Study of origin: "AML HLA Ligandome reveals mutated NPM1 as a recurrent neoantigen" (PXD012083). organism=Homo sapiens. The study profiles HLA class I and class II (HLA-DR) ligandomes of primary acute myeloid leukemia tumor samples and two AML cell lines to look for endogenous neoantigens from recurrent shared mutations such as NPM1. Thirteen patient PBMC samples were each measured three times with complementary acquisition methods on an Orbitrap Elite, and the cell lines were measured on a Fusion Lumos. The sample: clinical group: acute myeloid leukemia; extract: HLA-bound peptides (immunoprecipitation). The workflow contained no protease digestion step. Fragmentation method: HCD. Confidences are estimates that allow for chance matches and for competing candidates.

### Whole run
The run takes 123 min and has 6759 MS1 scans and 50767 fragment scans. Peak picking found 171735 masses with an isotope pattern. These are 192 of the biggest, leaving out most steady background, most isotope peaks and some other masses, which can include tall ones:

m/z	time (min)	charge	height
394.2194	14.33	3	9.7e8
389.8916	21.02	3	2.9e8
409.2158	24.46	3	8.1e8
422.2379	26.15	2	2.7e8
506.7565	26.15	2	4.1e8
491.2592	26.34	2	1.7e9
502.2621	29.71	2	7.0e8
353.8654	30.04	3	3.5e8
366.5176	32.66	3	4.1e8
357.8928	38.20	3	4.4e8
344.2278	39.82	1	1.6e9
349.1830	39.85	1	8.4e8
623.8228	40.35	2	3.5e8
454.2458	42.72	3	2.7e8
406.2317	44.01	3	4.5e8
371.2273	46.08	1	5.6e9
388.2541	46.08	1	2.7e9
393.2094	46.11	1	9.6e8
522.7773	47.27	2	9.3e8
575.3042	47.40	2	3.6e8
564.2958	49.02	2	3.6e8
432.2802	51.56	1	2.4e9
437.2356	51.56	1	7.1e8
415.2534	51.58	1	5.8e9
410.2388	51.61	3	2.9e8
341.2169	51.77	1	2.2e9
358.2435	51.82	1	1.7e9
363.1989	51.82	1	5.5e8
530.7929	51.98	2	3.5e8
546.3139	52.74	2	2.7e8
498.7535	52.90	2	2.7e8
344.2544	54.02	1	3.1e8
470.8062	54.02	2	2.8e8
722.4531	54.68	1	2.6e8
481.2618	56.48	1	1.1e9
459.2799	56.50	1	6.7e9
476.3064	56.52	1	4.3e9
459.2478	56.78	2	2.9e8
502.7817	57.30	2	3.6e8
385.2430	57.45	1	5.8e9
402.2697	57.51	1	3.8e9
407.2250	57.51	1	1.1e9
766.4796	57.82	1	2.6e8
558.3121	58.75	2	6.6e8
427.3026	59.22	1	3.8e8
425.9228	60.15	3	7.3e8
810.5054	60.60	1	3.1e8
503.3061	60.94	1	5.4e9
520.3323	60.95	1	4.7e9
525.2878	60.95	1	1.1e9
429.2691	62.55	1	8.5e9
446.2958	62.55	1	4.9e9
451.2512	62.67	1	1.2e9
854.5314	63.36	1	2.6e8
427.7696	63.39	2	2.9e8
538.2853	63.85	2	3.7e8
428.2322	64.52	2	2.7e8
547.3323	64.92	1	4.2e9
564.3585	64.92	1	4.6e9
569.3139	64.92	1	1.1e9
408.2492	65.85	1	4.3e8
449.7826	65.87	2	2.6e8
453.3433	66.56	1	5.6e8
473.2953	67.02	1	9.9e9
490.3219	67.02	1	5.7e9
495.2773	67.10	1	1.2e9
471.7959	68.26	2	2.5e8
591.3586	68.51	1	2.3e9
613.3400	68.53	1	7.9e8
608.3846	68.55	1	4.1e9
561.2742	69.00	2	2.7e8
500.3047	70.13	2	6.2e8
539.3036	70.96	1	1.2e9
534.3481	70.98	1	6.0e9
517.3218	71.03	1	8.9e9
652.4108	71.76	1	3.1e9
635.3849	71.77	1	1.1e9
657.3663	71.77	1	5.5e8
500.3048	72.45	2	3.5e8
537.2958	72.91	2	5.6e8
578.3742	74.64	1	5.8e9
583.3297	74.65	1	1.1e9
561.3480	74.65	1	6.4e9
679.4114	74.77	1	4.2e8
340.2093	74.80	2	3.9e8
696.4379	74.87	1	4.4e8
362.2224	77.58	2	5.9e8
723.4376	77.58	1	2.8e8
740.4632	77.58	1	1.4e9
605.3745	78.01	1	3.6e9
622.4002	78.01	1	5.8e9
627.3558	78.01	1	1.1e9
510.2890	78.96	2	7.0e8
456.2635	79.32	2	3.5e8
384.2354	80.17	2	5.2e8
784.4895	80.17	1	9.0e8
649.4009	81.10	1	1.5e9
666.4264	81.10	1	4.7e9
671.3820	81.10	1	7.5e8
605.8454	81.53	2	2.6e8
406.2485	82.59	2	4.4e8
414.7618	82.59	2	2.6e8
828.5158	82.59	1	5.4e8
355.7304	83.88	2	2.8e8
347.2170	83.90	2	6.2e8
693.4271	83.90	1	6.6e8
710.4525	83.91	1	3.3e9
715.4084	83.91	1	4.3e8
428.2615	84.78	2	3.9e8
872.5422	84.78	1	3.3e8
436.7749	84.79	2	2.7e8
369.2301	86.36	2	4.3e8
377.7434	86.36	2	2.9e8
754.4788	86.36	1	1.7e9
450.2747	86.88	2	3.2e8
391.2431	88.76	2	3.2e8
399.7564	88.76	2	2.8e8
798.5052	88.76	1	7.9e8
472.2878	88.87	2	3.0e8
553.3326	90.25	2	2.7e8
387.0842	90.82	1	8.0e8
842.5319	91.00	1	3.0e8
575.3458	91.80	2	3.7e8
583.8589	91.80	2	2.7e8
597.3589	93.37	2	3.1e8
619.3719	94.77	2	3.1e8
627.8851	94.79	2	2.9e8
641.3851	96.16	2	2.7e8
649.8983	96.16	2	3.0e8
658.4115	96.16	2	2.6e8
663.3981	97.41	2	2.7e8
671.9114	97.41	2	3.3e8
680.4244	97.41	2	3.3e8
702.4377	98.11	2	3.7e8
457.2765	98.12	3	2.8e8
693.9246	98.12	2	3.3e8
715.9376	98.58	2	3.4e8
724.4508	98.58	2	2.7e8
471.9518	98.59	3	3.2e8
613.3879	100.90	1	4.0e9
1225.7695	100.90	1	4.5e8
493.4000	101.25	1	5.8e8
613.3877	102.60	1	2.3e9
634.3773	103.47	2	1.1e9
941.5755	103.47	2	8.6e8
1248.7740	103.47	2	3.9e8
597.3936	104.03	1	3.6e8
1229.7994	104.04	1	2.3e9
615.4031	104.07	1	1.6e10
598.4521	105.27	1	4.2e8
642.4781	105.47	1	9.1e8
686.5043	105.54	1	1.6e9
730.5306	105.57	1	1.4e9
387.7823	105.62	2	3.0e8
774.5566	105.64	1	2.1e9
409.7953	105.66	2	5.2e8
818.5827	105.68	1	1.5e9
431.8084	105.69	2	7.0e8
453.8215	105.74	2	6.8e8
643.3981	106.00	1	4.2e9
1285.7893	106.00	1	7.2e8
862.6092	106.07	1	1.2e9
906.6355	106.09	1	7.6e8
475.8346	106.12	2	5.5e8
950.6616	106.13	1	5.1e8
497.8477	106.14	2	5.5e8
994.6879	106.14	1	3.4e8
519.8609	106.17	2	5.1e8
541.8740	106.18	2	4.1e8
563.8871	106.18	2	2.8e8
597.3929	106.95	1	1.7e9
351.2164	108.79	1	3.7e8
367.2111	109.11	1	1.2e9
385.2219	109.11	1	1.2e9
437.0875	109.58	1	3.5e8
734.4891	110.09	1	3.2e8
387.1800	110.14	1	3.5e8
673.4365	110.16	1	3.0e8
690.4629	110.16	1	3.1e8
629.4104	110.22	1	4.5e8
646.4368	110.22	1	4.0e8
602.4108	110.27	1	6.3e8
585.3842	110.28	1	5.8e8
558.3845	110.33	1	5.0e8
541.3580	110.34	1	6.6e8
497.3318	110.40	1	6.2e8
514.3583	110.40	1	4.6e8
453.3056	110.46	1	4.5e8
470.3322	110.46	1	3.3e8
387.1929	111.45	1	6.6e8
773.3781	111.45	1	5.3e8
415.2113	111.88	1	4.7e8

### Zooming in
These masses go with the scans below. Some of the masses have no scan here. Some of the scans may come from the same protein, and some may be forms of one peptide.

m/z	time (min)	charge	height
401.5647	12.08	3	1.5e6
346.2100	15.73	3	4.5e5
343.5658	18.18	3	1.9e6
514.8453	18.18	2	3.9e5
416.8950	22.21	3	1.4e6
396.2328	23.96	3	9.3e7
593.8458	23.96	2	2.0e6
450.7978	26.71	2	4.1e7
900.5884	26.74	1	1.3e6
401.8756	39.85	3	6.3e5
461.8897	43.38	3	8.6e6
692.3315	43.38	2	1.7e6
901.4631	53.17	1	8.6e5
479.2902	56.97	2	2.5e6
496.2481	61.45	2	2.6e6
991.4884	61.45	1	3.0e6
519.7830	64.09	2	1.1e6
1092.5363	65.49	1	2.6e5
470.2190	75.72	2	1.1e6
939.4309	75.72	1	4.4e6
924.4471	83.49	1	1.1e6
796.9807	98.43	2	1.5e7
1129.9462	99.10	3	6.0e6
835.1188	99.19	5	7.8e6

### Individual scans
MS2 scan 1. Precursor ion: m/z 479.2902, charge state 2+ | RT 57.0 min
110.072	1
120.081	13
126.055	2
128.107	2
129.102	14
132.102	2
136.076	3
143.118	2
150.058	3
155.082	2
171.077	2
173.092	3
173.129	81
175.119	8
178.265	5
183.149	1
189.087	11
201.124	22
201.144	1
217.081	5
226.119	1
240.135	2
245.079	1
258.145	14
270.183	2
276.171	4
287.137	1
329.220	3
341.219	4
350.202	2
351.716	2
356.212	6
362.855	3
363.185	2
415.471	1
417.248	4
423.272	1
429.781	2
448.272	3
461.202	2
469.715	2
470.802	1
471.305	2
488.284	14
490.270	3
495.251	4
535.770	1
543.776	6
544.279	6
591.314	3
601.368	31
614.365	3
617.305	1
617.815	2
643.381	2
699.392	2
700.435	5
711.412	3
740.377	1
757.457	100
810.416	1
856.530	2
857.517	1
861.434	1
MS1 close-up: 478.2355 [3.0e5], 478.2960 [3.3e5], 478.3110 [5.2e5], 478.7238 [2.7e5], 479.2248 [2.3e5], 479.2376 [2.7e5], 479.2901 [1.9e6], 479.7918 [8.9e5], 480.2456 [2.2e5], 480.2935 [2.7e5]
Candidate peptides:
* TVGVIAIER (0.99)
What each peak is:
ion	m/z
a2	173.129
y1	175.119
b2	201.124
b3-H2O	240.135
b3	258.145
internal GVI	270.183
y2-NH3	287.137
internal GVIA	341.219
y3	417.248
y4	488.284
y5	601.368
y6	700.435
y7	757.457
y8	856.530

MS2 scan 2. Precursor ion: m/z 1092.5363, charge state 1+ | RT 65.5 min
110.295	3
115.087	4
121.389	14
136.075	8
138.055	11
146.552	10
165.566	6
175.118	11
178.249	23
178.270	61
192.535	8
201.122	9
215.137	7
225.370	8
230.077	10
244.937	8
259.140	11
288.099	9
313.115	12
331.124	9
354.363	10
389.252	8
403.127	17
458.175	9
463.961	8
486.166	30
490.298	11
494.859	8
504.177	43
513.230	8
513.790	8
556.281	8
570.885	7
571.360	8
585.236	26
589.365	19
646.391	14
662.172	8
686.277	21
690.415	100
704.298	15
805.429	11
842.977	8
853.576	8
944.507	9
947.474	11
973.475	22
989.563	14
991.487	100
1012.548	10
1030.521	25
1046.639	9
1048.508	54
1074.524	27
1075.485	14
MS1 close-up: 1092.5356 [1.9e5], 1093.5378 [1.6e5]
Candidate peptides:
* [Acetyl]-MNDTVTIRT (0.99)
What each peak is:
ion	m/z
b2	288.099
internal NDT-H2O	313.115
internal NDT	331.124
y3	389.252
b3	403.127
b4-H2O	486.166
y4	490.298
b4	504.177
y5-H2O	571.360
b5-H2O	585.236
y5	589.365
b6-H2O	686.277
y6	690.415
b6	704.298
y7	805.429
b8	973.475
precursor-H2O	1074.524

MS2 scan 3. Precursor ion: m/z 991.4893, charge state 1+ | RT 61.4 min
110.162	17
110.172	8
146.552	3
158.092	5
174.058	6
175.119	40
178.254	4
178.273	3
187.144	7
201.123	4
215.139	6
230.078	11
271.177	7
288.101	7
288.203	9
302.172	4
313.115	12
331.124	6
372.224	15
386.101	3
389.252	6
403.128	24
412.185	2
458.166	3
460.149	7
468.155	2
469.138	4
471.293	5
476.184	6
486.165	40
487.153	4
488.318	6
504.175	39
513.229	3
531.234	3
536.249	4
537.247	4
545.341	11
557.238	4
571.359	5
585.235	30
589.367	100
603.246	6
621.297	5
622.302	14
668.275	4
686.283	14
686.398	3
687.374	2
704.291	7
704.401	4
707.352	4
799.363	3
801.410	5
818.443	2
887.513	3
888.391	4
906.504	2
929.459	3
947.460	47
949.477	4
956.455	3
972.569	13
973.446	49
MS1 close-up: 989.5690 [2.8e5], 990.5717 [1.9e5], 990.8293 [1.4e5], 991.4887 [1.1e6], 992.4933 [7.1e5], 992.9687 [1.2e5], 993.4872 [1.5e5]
Against scan 2, the neutral mass is about 101.05 Da lighter. Shared peaks include that scan's b2, b3, b4 and b6. Moved by the same mass: scan 2's y3 to 288.203 (y2 here), y4 to 389.252 (y3 here), y5 to 488.318 (y4 here), y6 to 589.367 (y5 here).
Candidate peptides:
* [Acetyl]-MNDTVTIR (0.99)
What each peak is:
ion	m/z
b1	174.058
y1	175.119
internal TI-CO	187.144
internal TV	201.123
internal TI	215.139
internal ND	230.078
b2	288.101
y2	288.203
internal TVT	302.172
internal NDT-H2O	313.115
internal NDT	331.124
y3	389.252
b3	403.128
y4-NH3	471.293
a4	476.184
b4-H2O	486.165
b4-NH3	487.153
y4	488.318
b4	504.175
y5-H2O	571.359
b5-H2O	585.235
y5	589.367
b5	603.246
b6-H2O	686.283
y6-NH3	687.374
b6	704.291
y6	704.401
b7-H2O	799.363
y7-NH3	801.410
y7	818.443

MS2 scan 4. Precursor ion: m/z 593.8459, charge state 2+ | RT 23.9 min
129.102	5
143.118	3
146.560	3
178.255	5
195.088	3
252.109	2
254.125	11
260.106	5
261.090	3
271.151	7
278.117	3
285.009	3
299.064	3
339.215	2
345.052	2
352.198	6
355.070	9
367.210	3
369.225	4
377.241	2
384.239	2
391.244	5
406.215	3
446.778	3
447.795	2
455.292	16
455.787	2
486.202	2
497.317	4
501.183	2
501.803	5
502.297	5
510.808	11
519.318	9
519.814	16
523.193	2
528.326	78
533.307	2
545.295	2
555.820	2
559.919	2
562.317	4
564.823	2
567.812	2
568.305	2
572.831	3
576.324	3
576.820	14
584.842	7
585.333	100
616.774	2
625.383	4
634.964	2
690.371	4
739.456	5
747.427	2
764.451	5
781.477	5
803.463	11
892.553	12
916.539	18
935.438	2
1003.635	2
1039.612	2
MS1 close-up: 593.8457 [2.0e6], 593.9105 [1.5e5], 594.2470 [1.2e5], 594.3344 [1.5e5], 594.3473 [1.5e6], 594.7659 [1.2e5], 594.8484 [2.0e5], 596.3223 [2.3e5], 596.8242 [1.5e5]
Candidate peptides:
* NRLLQRKQM (0.99)
What each peak is:
ion	m/z
b2-NH3	254.125
y2-H2O	260.106
y2-NH3	261.090
b2	271.151
y2	278.117
b3-NH3	367.210
b3	384.239
b6²⁺	391.244
y3	406.215
b7-NH3²⁺	446.778
b7²⁺	455.292
b4	497.317
b8-NH3²⁺	510.808
b8²⁺	519.318
y4-NH3	545.295
y4	562.317
precursor-H2O²⁺	584.842
precursor-NH3²⁺	585.333
b5	625.383
y5	690.371
b6-NH3	764.451
b6	781.477
y6	803.463
b7-NH3	892.553
y7	916.539

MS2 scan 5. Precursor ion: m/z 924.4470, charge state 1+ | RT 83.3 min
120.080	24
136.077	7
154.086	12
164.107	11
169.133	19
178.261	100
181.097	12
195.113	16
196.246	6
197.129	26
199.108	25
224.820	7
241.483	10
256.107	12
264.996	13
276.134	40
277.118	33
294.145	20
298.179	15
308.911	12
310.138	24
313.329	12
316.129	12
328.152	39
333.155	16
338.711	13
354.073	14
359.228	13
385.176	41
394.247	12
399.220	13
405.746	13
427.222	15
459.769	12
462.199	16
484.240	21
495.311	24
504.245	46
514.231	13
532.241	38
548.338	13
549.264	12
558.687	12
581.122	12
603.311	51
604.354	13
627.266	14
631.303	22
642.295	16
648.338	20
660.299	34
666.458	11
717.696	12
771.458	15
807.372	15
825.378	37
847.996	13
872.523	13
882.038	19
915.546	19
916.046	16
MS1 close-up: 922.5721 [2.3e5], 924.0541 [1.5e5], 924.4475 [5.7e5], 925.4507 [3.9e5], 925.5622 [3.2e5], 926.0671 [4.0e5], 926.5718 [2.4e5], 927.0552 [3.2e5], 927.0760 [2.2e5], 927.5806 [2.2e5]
Candidate peptides:
* VPTEGFQF (0.99)
What each peak is:
ion	m/z
imm. F	120.080
a2	169.133
b2	197.129
y2-H2O	276.134
y2	294.145
b3	298.179
b4	427.222
b5	484.240
a6	603.311
y5	627.266
b6	631.303
y7-H2O	807.372
y7	825.378

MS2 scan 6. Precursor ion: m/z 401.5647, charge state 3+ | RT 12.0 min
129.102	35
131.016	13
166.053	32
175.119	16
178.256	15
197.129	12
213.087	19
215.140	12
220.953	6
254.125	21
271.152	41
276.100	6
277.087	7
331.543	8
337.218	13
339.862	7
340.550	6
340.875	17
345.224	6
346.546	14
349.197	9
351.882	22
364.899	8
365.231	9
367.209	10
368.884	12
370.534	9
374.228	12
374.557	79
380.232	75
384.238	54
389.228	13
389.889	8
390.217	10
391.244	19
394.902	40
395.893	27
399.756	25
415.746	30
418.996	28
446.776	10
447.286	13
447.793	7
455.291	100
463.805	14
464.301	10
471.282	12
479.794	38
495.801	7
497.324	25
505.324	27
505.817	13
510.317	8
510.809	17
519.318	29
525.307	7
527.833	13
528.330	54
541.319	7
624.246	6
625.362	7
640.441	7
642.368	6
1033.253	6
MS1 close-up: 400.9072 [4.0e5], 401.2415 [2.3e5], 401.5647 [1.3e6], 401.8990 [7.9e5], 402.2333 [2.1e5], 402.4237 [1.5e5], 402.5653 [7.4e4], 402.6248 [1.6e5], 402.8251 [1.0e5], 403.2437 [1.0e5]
Compared with scan 4, this peptide measures about 16.00 Da heavier. The peaks in common include that scan's b2, b3, b4, b6²⁺, b7²⁺ and b8²⁺.
Candidate peptides:
* NRLLQRKQM[Oxidation] (0.99)
What each peak is:
ion	m/z
y1	166.053
b2-NH3	254.125
b2	271.152
y2-H2O	276.100
y2-NH3	277.087
b3-NH3	367.209
precursor-CH4SO³⁺	380.232
b3	384.238
b6²⁺	391.244
precursor-NH3³⁺	395.893
b7-NH3²⁺	446.776
b7²⁺	455.291
b4	497.324
b8-H2O²⁺	510.317
b8-NH3²⁺	510.809
b8²⁺	519.318
internal QRKQ	541.319
y5-CH4SO	642.368

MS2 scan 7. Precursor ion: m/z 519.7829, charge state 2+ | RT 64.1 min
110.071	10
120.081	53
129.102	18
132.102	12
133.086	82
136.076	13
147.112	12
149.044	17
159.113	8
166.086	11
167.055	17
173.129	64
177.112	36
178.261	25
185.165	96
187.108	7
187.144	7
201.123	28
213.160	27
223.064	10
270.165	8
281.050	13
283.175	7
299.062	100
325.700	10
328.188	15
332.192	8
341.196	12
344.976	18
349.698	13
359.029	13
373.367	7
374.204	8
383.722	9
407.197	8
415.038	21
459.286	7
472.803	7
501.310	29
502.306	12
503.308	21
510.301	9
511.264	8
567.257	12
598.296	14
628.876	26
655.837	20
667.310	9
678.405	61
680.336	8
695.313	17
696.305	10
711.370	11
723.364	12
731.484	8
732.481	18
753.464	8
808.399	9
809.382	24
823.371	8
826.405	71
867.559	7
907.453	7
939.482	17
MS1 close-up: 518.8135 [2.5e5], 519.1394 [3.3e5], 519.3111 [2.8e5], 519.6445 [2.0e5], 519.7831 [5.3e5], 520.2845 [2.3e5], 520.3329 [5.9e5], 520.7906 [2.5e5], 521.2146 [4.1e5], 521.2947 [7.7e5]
Candidate peptides:
* VLDLSHNQL (0.99)
What each peak is:
ion	m/z
imm. H	110.071
y1	132.102
a2	185.165
b2	213.160
b3	328.188
y3	374.204
y4	511.264
y5	598.296
y7-H2O	808.399
y7-NH3	809.382
y7	826.405
y8	939.482

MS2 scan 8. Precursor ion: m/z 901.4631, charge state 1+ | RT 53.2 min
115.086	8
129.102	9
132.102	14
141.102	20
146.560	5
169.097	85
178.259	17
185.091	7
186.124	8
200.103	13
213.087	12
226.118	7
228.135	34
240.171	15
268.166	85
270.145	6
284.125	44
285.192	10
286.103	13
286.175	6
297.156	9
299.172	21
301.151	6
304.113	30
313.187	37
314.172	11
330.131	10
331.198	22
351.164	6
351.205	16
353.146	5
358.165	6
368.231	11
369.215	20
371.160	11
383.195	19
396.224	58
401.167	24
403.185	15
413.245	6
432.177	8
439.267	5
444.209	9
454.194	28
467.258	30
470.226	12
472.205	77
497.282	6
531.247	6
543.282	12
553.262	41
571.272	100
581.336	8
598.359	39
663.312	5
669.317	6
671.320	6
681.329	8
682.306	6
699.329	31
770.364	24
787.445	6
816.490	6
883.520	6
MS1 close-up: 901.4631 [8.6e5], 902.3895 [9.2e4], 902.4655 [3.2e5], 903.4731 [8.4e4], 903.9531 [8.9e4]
Candidate peptides:
* TSDPAVQAI (0.95)
What each peak is:
ion	m/z
y1	132.102
internal PAV	268.166
internal DPA	284.125
internal AVQ	299.172
b3	304.113
y3-H2O	313.187
y3	331.198
internal DPAV	383.195
internal PAVQ	396.224
b4	401.167
y4-NH3	413.245
a5	444.209
b5-H2O	454.194
internal PAVQA	467.258
b5	472.205
b6-H2O	553.262
b6	571.272
y6-NH3	581.336
y6	598.359
b7-H2O	681.329
b7-NH3	682.306
b7	699.329
b8	770.364

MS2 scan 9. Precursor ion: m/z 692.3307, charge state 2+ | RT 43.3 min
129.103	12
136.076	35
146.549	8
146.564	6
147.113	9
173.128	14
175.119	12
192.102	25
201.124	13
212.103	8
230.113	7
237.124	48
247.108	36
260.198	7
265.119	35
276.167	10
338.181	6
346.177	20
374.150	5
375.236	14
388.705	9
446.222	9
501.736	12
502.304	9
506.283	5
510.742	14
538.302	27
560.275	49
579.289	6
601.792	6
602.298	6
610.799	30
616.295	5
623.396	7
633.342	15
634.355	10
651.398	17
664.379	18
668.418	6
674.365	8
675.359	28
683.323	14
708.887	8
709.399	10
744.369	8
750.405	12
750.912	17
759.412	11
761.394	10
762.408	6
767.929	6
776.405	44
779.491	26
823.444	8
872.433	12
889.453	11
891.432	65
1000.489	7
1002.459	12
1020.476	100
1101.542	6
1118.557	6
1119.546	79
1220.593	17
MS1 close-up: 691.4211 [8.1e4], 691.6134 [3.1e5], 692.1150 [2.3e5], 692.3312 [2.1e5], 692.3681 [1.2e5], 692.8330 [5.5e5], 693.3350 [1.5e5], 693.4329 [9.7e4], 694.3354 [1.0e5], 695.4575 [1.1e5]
Candidate peptides:
* YTVEDTHYVTR (0.99)
What each peak is:
ion	m/z
imm. Y	136.076
internal TV-CO	173.128
y1	175.119
internal TV	201.124
a2	237.124
b2-H2O	247.108
b2	265.119
y2	276.167
y5²⁺	338.181
b3-H2O	346.177
y3	375.236
y6²⁺	388.705
y7²⁺	446.222
y8-H2O²⁺	501.736
y8²⁺	510.742
y4	538.302
y9²⁺	560.275
y10-H2O²⁺	601.792
y10-H2O²⁺ 13C	602.298
y10²⁺	610.799
y5	675.359
precursor-H2O²⁺	683.323
y6	776.405
y7	891.432
y8-H2O	1002.459
y8	1020.476
y9-H2O	1101.542
y9	1119.546
y10	1220.593

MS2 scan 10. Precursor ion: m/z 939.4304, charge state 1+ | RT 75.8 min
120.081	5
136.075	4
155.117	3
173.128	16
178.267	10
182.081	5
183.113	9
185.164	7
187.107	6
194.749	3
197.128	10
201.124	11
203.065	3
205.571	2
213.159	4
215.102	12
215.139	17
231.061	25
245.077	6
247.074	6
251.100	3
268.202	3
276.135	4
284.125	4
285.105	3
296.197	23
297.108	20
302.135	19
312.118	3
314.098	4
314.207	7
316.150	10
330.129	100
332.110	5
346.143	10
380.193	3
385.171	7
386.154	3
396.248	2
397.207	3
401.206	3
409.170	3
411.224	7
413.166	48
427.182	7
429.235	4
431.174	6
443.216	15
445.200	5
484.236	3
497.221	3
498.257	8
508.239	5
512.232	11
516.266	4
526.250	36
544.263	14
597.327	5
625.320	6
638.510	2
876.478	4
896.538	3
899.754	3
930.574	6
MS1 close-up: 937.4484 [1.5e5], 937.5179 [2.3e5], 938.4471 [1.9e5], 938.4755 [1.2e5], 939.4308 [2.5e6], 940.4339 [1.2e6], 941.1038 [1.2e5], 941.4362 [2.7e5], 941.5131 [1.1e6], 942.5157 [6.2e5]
Candidate peptides:
* DDVLTVDY (0.99)
What each peak is:
ion	m/z
imm. Y	136.075
internal TV-CO	173.128
y1	182.081
internal TV-H2O	183.113
internal VL-CO	185.164
internal DV-CO	187.107
internal LT-H2O	197.128
internal TV	201.124
a2	203.065
internal VL	213.159
internal DV	215.102
internal LT	215.139
b2	231.061
internal VLT-H2O	296.197
y2	297.108
a3	302.135
internal VLT	314.207
internal TVD	316.150
b3	330.129
internal DVLT	429.235
b4	443.216
y4	497.221
a5	516.266
b5-H2O	526.250
b5	544.263
b6-H2O	625.320

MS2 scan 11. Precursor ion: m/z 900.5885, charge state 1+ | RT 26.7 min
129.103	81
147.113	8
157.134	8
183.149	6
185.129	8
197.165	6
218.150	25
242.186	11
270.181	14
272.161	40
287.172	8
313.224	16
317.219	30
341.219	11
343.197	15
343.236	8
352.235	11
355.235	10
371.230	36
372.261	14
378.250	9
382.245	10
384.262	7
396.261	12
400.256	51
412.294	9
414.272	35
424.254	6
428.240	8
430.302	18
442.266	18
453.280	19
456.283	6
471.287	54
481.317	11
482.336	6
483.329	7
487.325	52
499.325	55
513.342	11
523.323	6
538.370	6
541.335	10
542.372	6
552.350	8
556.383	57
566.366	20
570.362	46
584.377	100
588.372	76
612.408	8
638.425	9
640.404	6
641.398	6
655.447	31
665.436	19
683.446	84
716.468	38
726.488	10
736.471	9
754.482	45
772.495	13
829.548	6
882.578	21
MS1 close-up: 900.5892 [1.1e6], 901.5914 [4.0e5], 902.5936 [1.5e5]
Candidate peptides:
* ALKTGIVAK (0.99)
What each peak is:
ion	m/z
y1-H2O	129.103
y1	147.113
a2	157.134
b2	185.129
y2	218.150
internal LK	242.186
internal GIV	270.181
internal TGI	272.161
internal KTG	287.172
b3	313.224
y3	317.219
internal GIVA	341.219
internal LKT	343.236
internal TGIV	371.230
b4-H2O	396.261
internal LKTG	400.256
y4-H2O	412.294
b4	414.272
y4	430.302
b5-H2O	453.280
y5	487.325
a6	556.383
b6-H2O	566.366
y6-H2O	570.362
b6	584.377
y6	588.372
a7	655.447
b7-H2O	665.436
b7	683.446
y7	716.468
a8	726.488
b8-H2O	736.471
b8	754.482
y8	829.548
precursor-H2O	882.578

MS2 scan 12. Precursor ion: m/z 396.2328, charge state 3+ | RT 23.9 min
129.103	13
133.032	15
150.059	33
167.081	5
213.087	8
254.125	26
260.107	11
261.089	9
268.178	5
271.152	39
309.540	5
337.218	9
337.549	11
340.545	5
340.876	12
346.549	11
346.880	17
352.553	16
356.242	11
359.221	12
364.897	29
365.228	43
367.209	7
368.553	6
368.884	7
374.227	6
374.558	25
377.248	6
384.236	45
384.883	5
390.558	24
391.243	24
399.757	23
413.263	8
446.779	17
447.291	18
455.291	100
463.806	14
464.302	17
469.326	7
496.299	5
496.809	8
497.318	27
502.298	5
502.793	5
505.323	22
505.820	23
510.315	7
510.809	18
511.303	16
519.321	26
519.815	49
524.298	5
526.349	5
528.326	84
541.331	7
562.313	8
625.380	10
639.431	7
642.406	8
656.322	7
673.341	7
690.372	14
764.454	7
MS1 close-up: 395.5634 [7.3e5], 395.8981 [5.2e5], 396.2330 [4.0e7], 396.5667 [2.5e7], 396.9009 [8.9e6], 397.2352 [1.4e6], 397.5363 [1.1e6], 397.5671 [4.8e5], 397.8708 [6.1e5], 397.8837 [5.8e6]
The same neutral mass as scan 4, in a different charge state and at about the same time. Recurring here: that scan's b3, b4, b5, b6²⁺, b7²⁺, b8²⁺, y4 and y5.
Candidate peptides:
* NRLLQRKQM (0.99)
What each peak is:
ion	m/z
y1	150.059
b2-NH3	254.125
y2-H2O	260.107
y2-NH3	261.089
b2	271.152
a3	356.242
b3-NH3	367.209
b3	384.236
precursor-NH3³⁺	390.558
b6²⁺	391.243
internal QRK	413.263
b7-NH3²⁺	446.779
b7²⁺	455.291
a4	469.326
b4	497.318
b8-H2O²⁺	510.315
b8-NH3²⁺	510.809
b8²⁺	519.321
internal LQRK	526.349
y4	562.313
b5	625.380
y5-NH3	673.341
y5	690.372
b6-NH3	764.454

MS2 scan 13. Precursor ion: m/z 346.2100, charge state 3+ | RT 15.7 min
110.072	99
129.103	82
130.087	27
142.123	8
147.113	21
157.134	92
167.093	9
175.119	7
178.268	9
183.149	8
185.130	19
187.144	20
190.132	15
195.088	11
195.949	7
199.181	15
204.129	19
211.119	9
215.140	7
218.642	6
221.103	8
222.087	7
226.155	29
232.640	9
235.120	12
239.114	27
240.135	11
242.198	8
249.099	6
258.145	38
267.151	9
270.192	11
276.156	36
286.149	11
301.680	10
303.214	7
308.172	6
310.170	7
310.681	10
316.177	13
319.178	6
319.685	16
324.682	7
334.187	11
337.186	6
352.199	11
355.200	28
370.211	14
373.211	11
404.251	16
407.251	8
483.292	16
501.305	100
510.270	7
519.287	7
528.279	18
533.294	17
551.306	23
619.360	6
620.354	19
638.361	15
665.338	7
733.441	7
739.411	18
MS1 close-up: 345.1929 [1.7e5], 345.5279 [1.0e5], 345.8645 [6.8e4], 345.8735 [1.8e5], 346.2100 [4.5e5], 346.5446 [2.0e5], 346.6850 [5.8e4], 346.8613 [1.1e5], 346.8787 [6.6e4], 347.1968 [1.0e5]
Candidate peptides:
* ALLTHPKEK (0.99)
What each peak is:
ion	m/z
imm. H	110.072
y1-H2O	129.103
y1-NH3	130.087
y1	147.113
a2	157.134
b2	185.130
internal LT-CO	187.144
internal TH-CO	211.119
internal LT	215.140
internal TH-H2O	221.103
internal PK	226.155
internal HP	235.120
internal TH	239.114
y2-H2O	258.145
y2	276.156
y5-H2O²⁺	310.681
y5²⁺	319.685
internal LTH-H2O	334.187
internal PKE-H2O	337.186
internal LTH	352.199
internal PKE	355.200
y6²⁺	370.211
y3	404.251
y8²⁺	483.292
y4	501.305
y5-H2O	620.354
y5	638.361
y6	739.411

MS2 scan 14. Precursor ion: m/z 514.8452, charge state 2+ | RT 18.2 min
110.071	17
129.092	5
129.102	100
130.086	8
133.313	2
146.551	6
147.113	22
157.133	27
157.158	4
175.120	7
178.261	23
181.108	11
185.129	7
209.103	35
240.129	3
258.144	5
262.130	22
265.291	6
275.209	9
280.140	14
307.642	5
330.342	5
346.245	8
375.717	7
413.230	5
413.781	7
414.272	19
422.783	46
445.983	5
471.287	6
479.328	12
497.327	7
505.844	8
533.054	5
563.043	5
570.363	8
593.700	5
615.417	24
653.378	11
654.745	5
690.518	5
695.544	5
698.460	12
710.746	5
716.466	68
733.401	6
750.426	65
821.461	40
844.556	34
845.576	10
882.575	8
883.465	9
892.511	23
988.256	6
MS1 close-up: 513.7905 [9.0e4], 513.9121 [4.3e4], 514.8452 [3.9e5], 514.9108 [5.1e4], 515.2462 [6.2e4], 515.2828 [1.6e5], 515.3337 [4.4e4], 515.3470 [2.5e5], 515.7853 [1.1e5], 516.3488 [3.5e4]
Compared with scan 11, the neutral mass is about 128.09 Da heavier. The peaks in common include that scan's b2, b4 and y1. Shifted by that mass: scan 11's b8 to 882.575 (b9 here), y2 to 346.245 (y3 here), y5 to 615.417 (y6 here), y6 to 716.466 (y7 here), y7 to 844.556 (y8 here).
Candidate peptides:
* ALKTGIVAKK (0.99)
What each peak is:
ion	m/z
y1-H2O	129.102
y1-NH3	130.086
y1	147.113
a2	157.133
b2	185.129
y2	275.209
y3	346.245
y8-H2O²⁺	413.781
b4	414.272
y8²⁺	422.783
b5	471.287
y9²⁺	479.328
precursor-H2O²⁺	505.844
y6	615.417
y7-H2O	698.460
y7	716.466
y8	844.556
b9	882.575

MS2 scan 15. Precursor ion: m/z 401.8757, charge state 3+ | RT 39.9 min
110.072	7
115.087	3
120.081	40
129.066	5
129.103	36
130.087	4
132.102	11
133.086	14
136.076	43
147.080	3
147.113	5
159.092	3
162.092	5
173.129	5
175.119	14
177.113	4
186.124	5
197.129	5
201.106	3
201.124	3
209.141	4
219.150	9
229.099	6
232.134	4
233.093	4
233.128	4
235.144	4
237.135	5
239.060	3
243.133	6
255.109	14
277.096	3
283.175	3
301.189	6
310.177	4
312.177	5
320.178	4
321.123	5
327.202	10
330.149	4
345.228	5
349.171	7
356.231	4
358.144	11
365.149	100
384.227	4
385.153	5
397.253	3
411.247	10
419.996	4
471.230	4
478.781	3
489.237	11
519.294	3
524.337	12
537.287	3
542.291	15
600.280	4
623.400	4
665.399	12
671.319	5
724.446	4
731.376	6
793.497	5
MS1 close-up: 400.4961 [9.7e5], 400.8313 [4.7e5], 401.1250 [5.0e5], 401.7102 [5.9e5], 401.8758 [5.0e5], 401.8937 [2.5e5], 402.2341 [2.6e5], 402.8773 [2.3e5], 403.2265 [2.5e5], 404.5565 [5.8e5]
Candidate peptides:
* YNSDTVLVHR (0.99)
What each peak is:
ion	m/z
imm. H	110.072
imm. Y	136.076
y1	175.119
y2	312.177
b3	365.149
y3	411.247
y4	524.337
y5	623.400
y6	724.446

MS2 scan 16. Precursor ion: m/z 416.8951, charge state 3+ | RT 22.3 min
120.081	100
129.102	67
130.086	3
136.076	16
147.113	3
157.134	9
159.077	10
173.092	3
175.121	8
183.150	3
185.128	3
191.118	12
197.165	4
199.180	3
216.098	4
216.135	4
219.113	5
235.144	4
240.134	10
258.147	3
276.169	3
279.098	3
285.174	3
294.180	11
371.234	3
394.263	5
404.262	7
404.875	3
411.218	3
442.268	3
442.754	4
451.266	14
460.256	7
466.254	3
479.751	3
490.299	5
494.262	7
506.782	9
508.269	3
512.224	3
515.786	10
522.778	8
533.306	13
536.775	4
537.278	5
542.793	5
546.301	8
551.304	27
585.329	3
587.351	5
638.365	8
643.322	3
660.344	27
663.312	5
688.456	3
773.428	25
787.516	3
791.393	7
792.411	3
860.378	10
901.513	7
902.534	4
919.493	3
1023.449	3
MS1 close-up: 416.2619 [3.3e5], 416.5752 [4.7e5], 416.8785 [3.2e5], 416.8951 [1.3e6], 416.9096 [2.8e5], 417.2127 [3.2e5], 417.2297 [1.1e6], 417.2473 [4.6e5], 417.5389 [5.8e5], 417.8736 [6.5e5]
Candidate peptides:
* FAEKINKNER (0.99)
What each peak is:
ion	m/z
imm. F	120.081
y1	175.121
a2	191.118
b2	219.113
internal EK-H2O	240.134
internal EK	258.147
precursor-NH3³⁺	411.218
internal AEKI	442.268
y7-NH3²⁺	442.754
y7²⁺	451.266
y8-H2O²⁺	506.782
y8²⁺	515.786
y9-NH3²⁺	542.793
y4	546.301
y9²⁺	551.304
y5-NH3	643.322
y5	660.344
y6	773.428
y7	901.513

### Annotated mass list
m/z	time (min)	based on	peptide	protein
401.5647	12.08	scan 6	NRLLQRKQM[Oxidation]	RPS24
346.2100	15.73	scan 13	ALLTHPKEK	KPNA4
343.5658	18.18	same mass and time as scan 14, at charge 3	ALKTGIVAKK	TRIR
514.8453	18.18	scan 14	ALKTGIVAKK	TRIR
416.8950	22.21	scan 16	FAEKINKNER	FLII
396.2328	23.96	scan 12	NRLLQRKQM	RPS24
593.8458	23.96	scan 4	NRLLQRKQM	RPS24
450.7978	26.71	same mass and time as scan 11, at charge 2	ALKTGIVAK	TRIR
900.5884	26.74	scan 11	ALKTGIVAK	TRIR
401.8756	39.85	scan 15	YNSDTVLVHR	KDM1A
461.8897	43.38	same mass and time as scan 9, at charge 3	YTVEDTHYVTR	FLII
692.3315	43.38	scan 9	YTVEDTHYVTR	FLII
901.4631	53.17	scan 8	TSDPAVQAI	TLN1
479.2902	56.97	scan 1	TVGVIAIER	WDR11
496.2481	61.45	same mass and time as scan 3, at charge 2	[Acetyl]-MNDTVTIR	RPS24
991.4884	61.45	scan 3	[Acetyl]-MNDTVTIR	RPS24
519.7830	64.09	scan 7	VLDLSHNQL	FLII
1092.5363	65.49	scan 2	[Acetyl]-MNDTVTIRT	RPS24
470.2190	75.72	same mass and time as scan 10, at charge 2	DDVLTVDY	FLII
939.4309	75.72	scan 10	DDVLTVDY	FLII
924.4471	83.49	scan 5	VPTEGFQF	KPNA4
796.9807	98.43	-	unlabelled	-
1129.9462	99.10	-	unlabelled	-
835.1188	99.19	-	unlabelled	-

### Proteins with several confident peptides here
- Scans 2, 3, 4, 6 and 12: 3 peptides of Small ribosomal subunit protein eS24 (RPS24, P62847). These scans cover residues 1-9 and 15-23 of its 133 residues.
- Scans 5 and 13: 2 peptides of Importin subunit alpha-3 (KPNA4, O00629). These scans cover residues 333-341 and 514-521 of its 521 residues.
- Scans 7, 9, 10 and 16: 4 peptides of Protein flightless-1 homolog (FLII, Q13045). These scans cover residues 108-116, 610-620, 675-684 and 839-846 of its 1269 residues.
- Scans 11 and 14: 2 peptides of Telomerase RNA component interacting RNase (TRIR, Q9BQ61). These scans cover residues 126-135 of its 176 residues.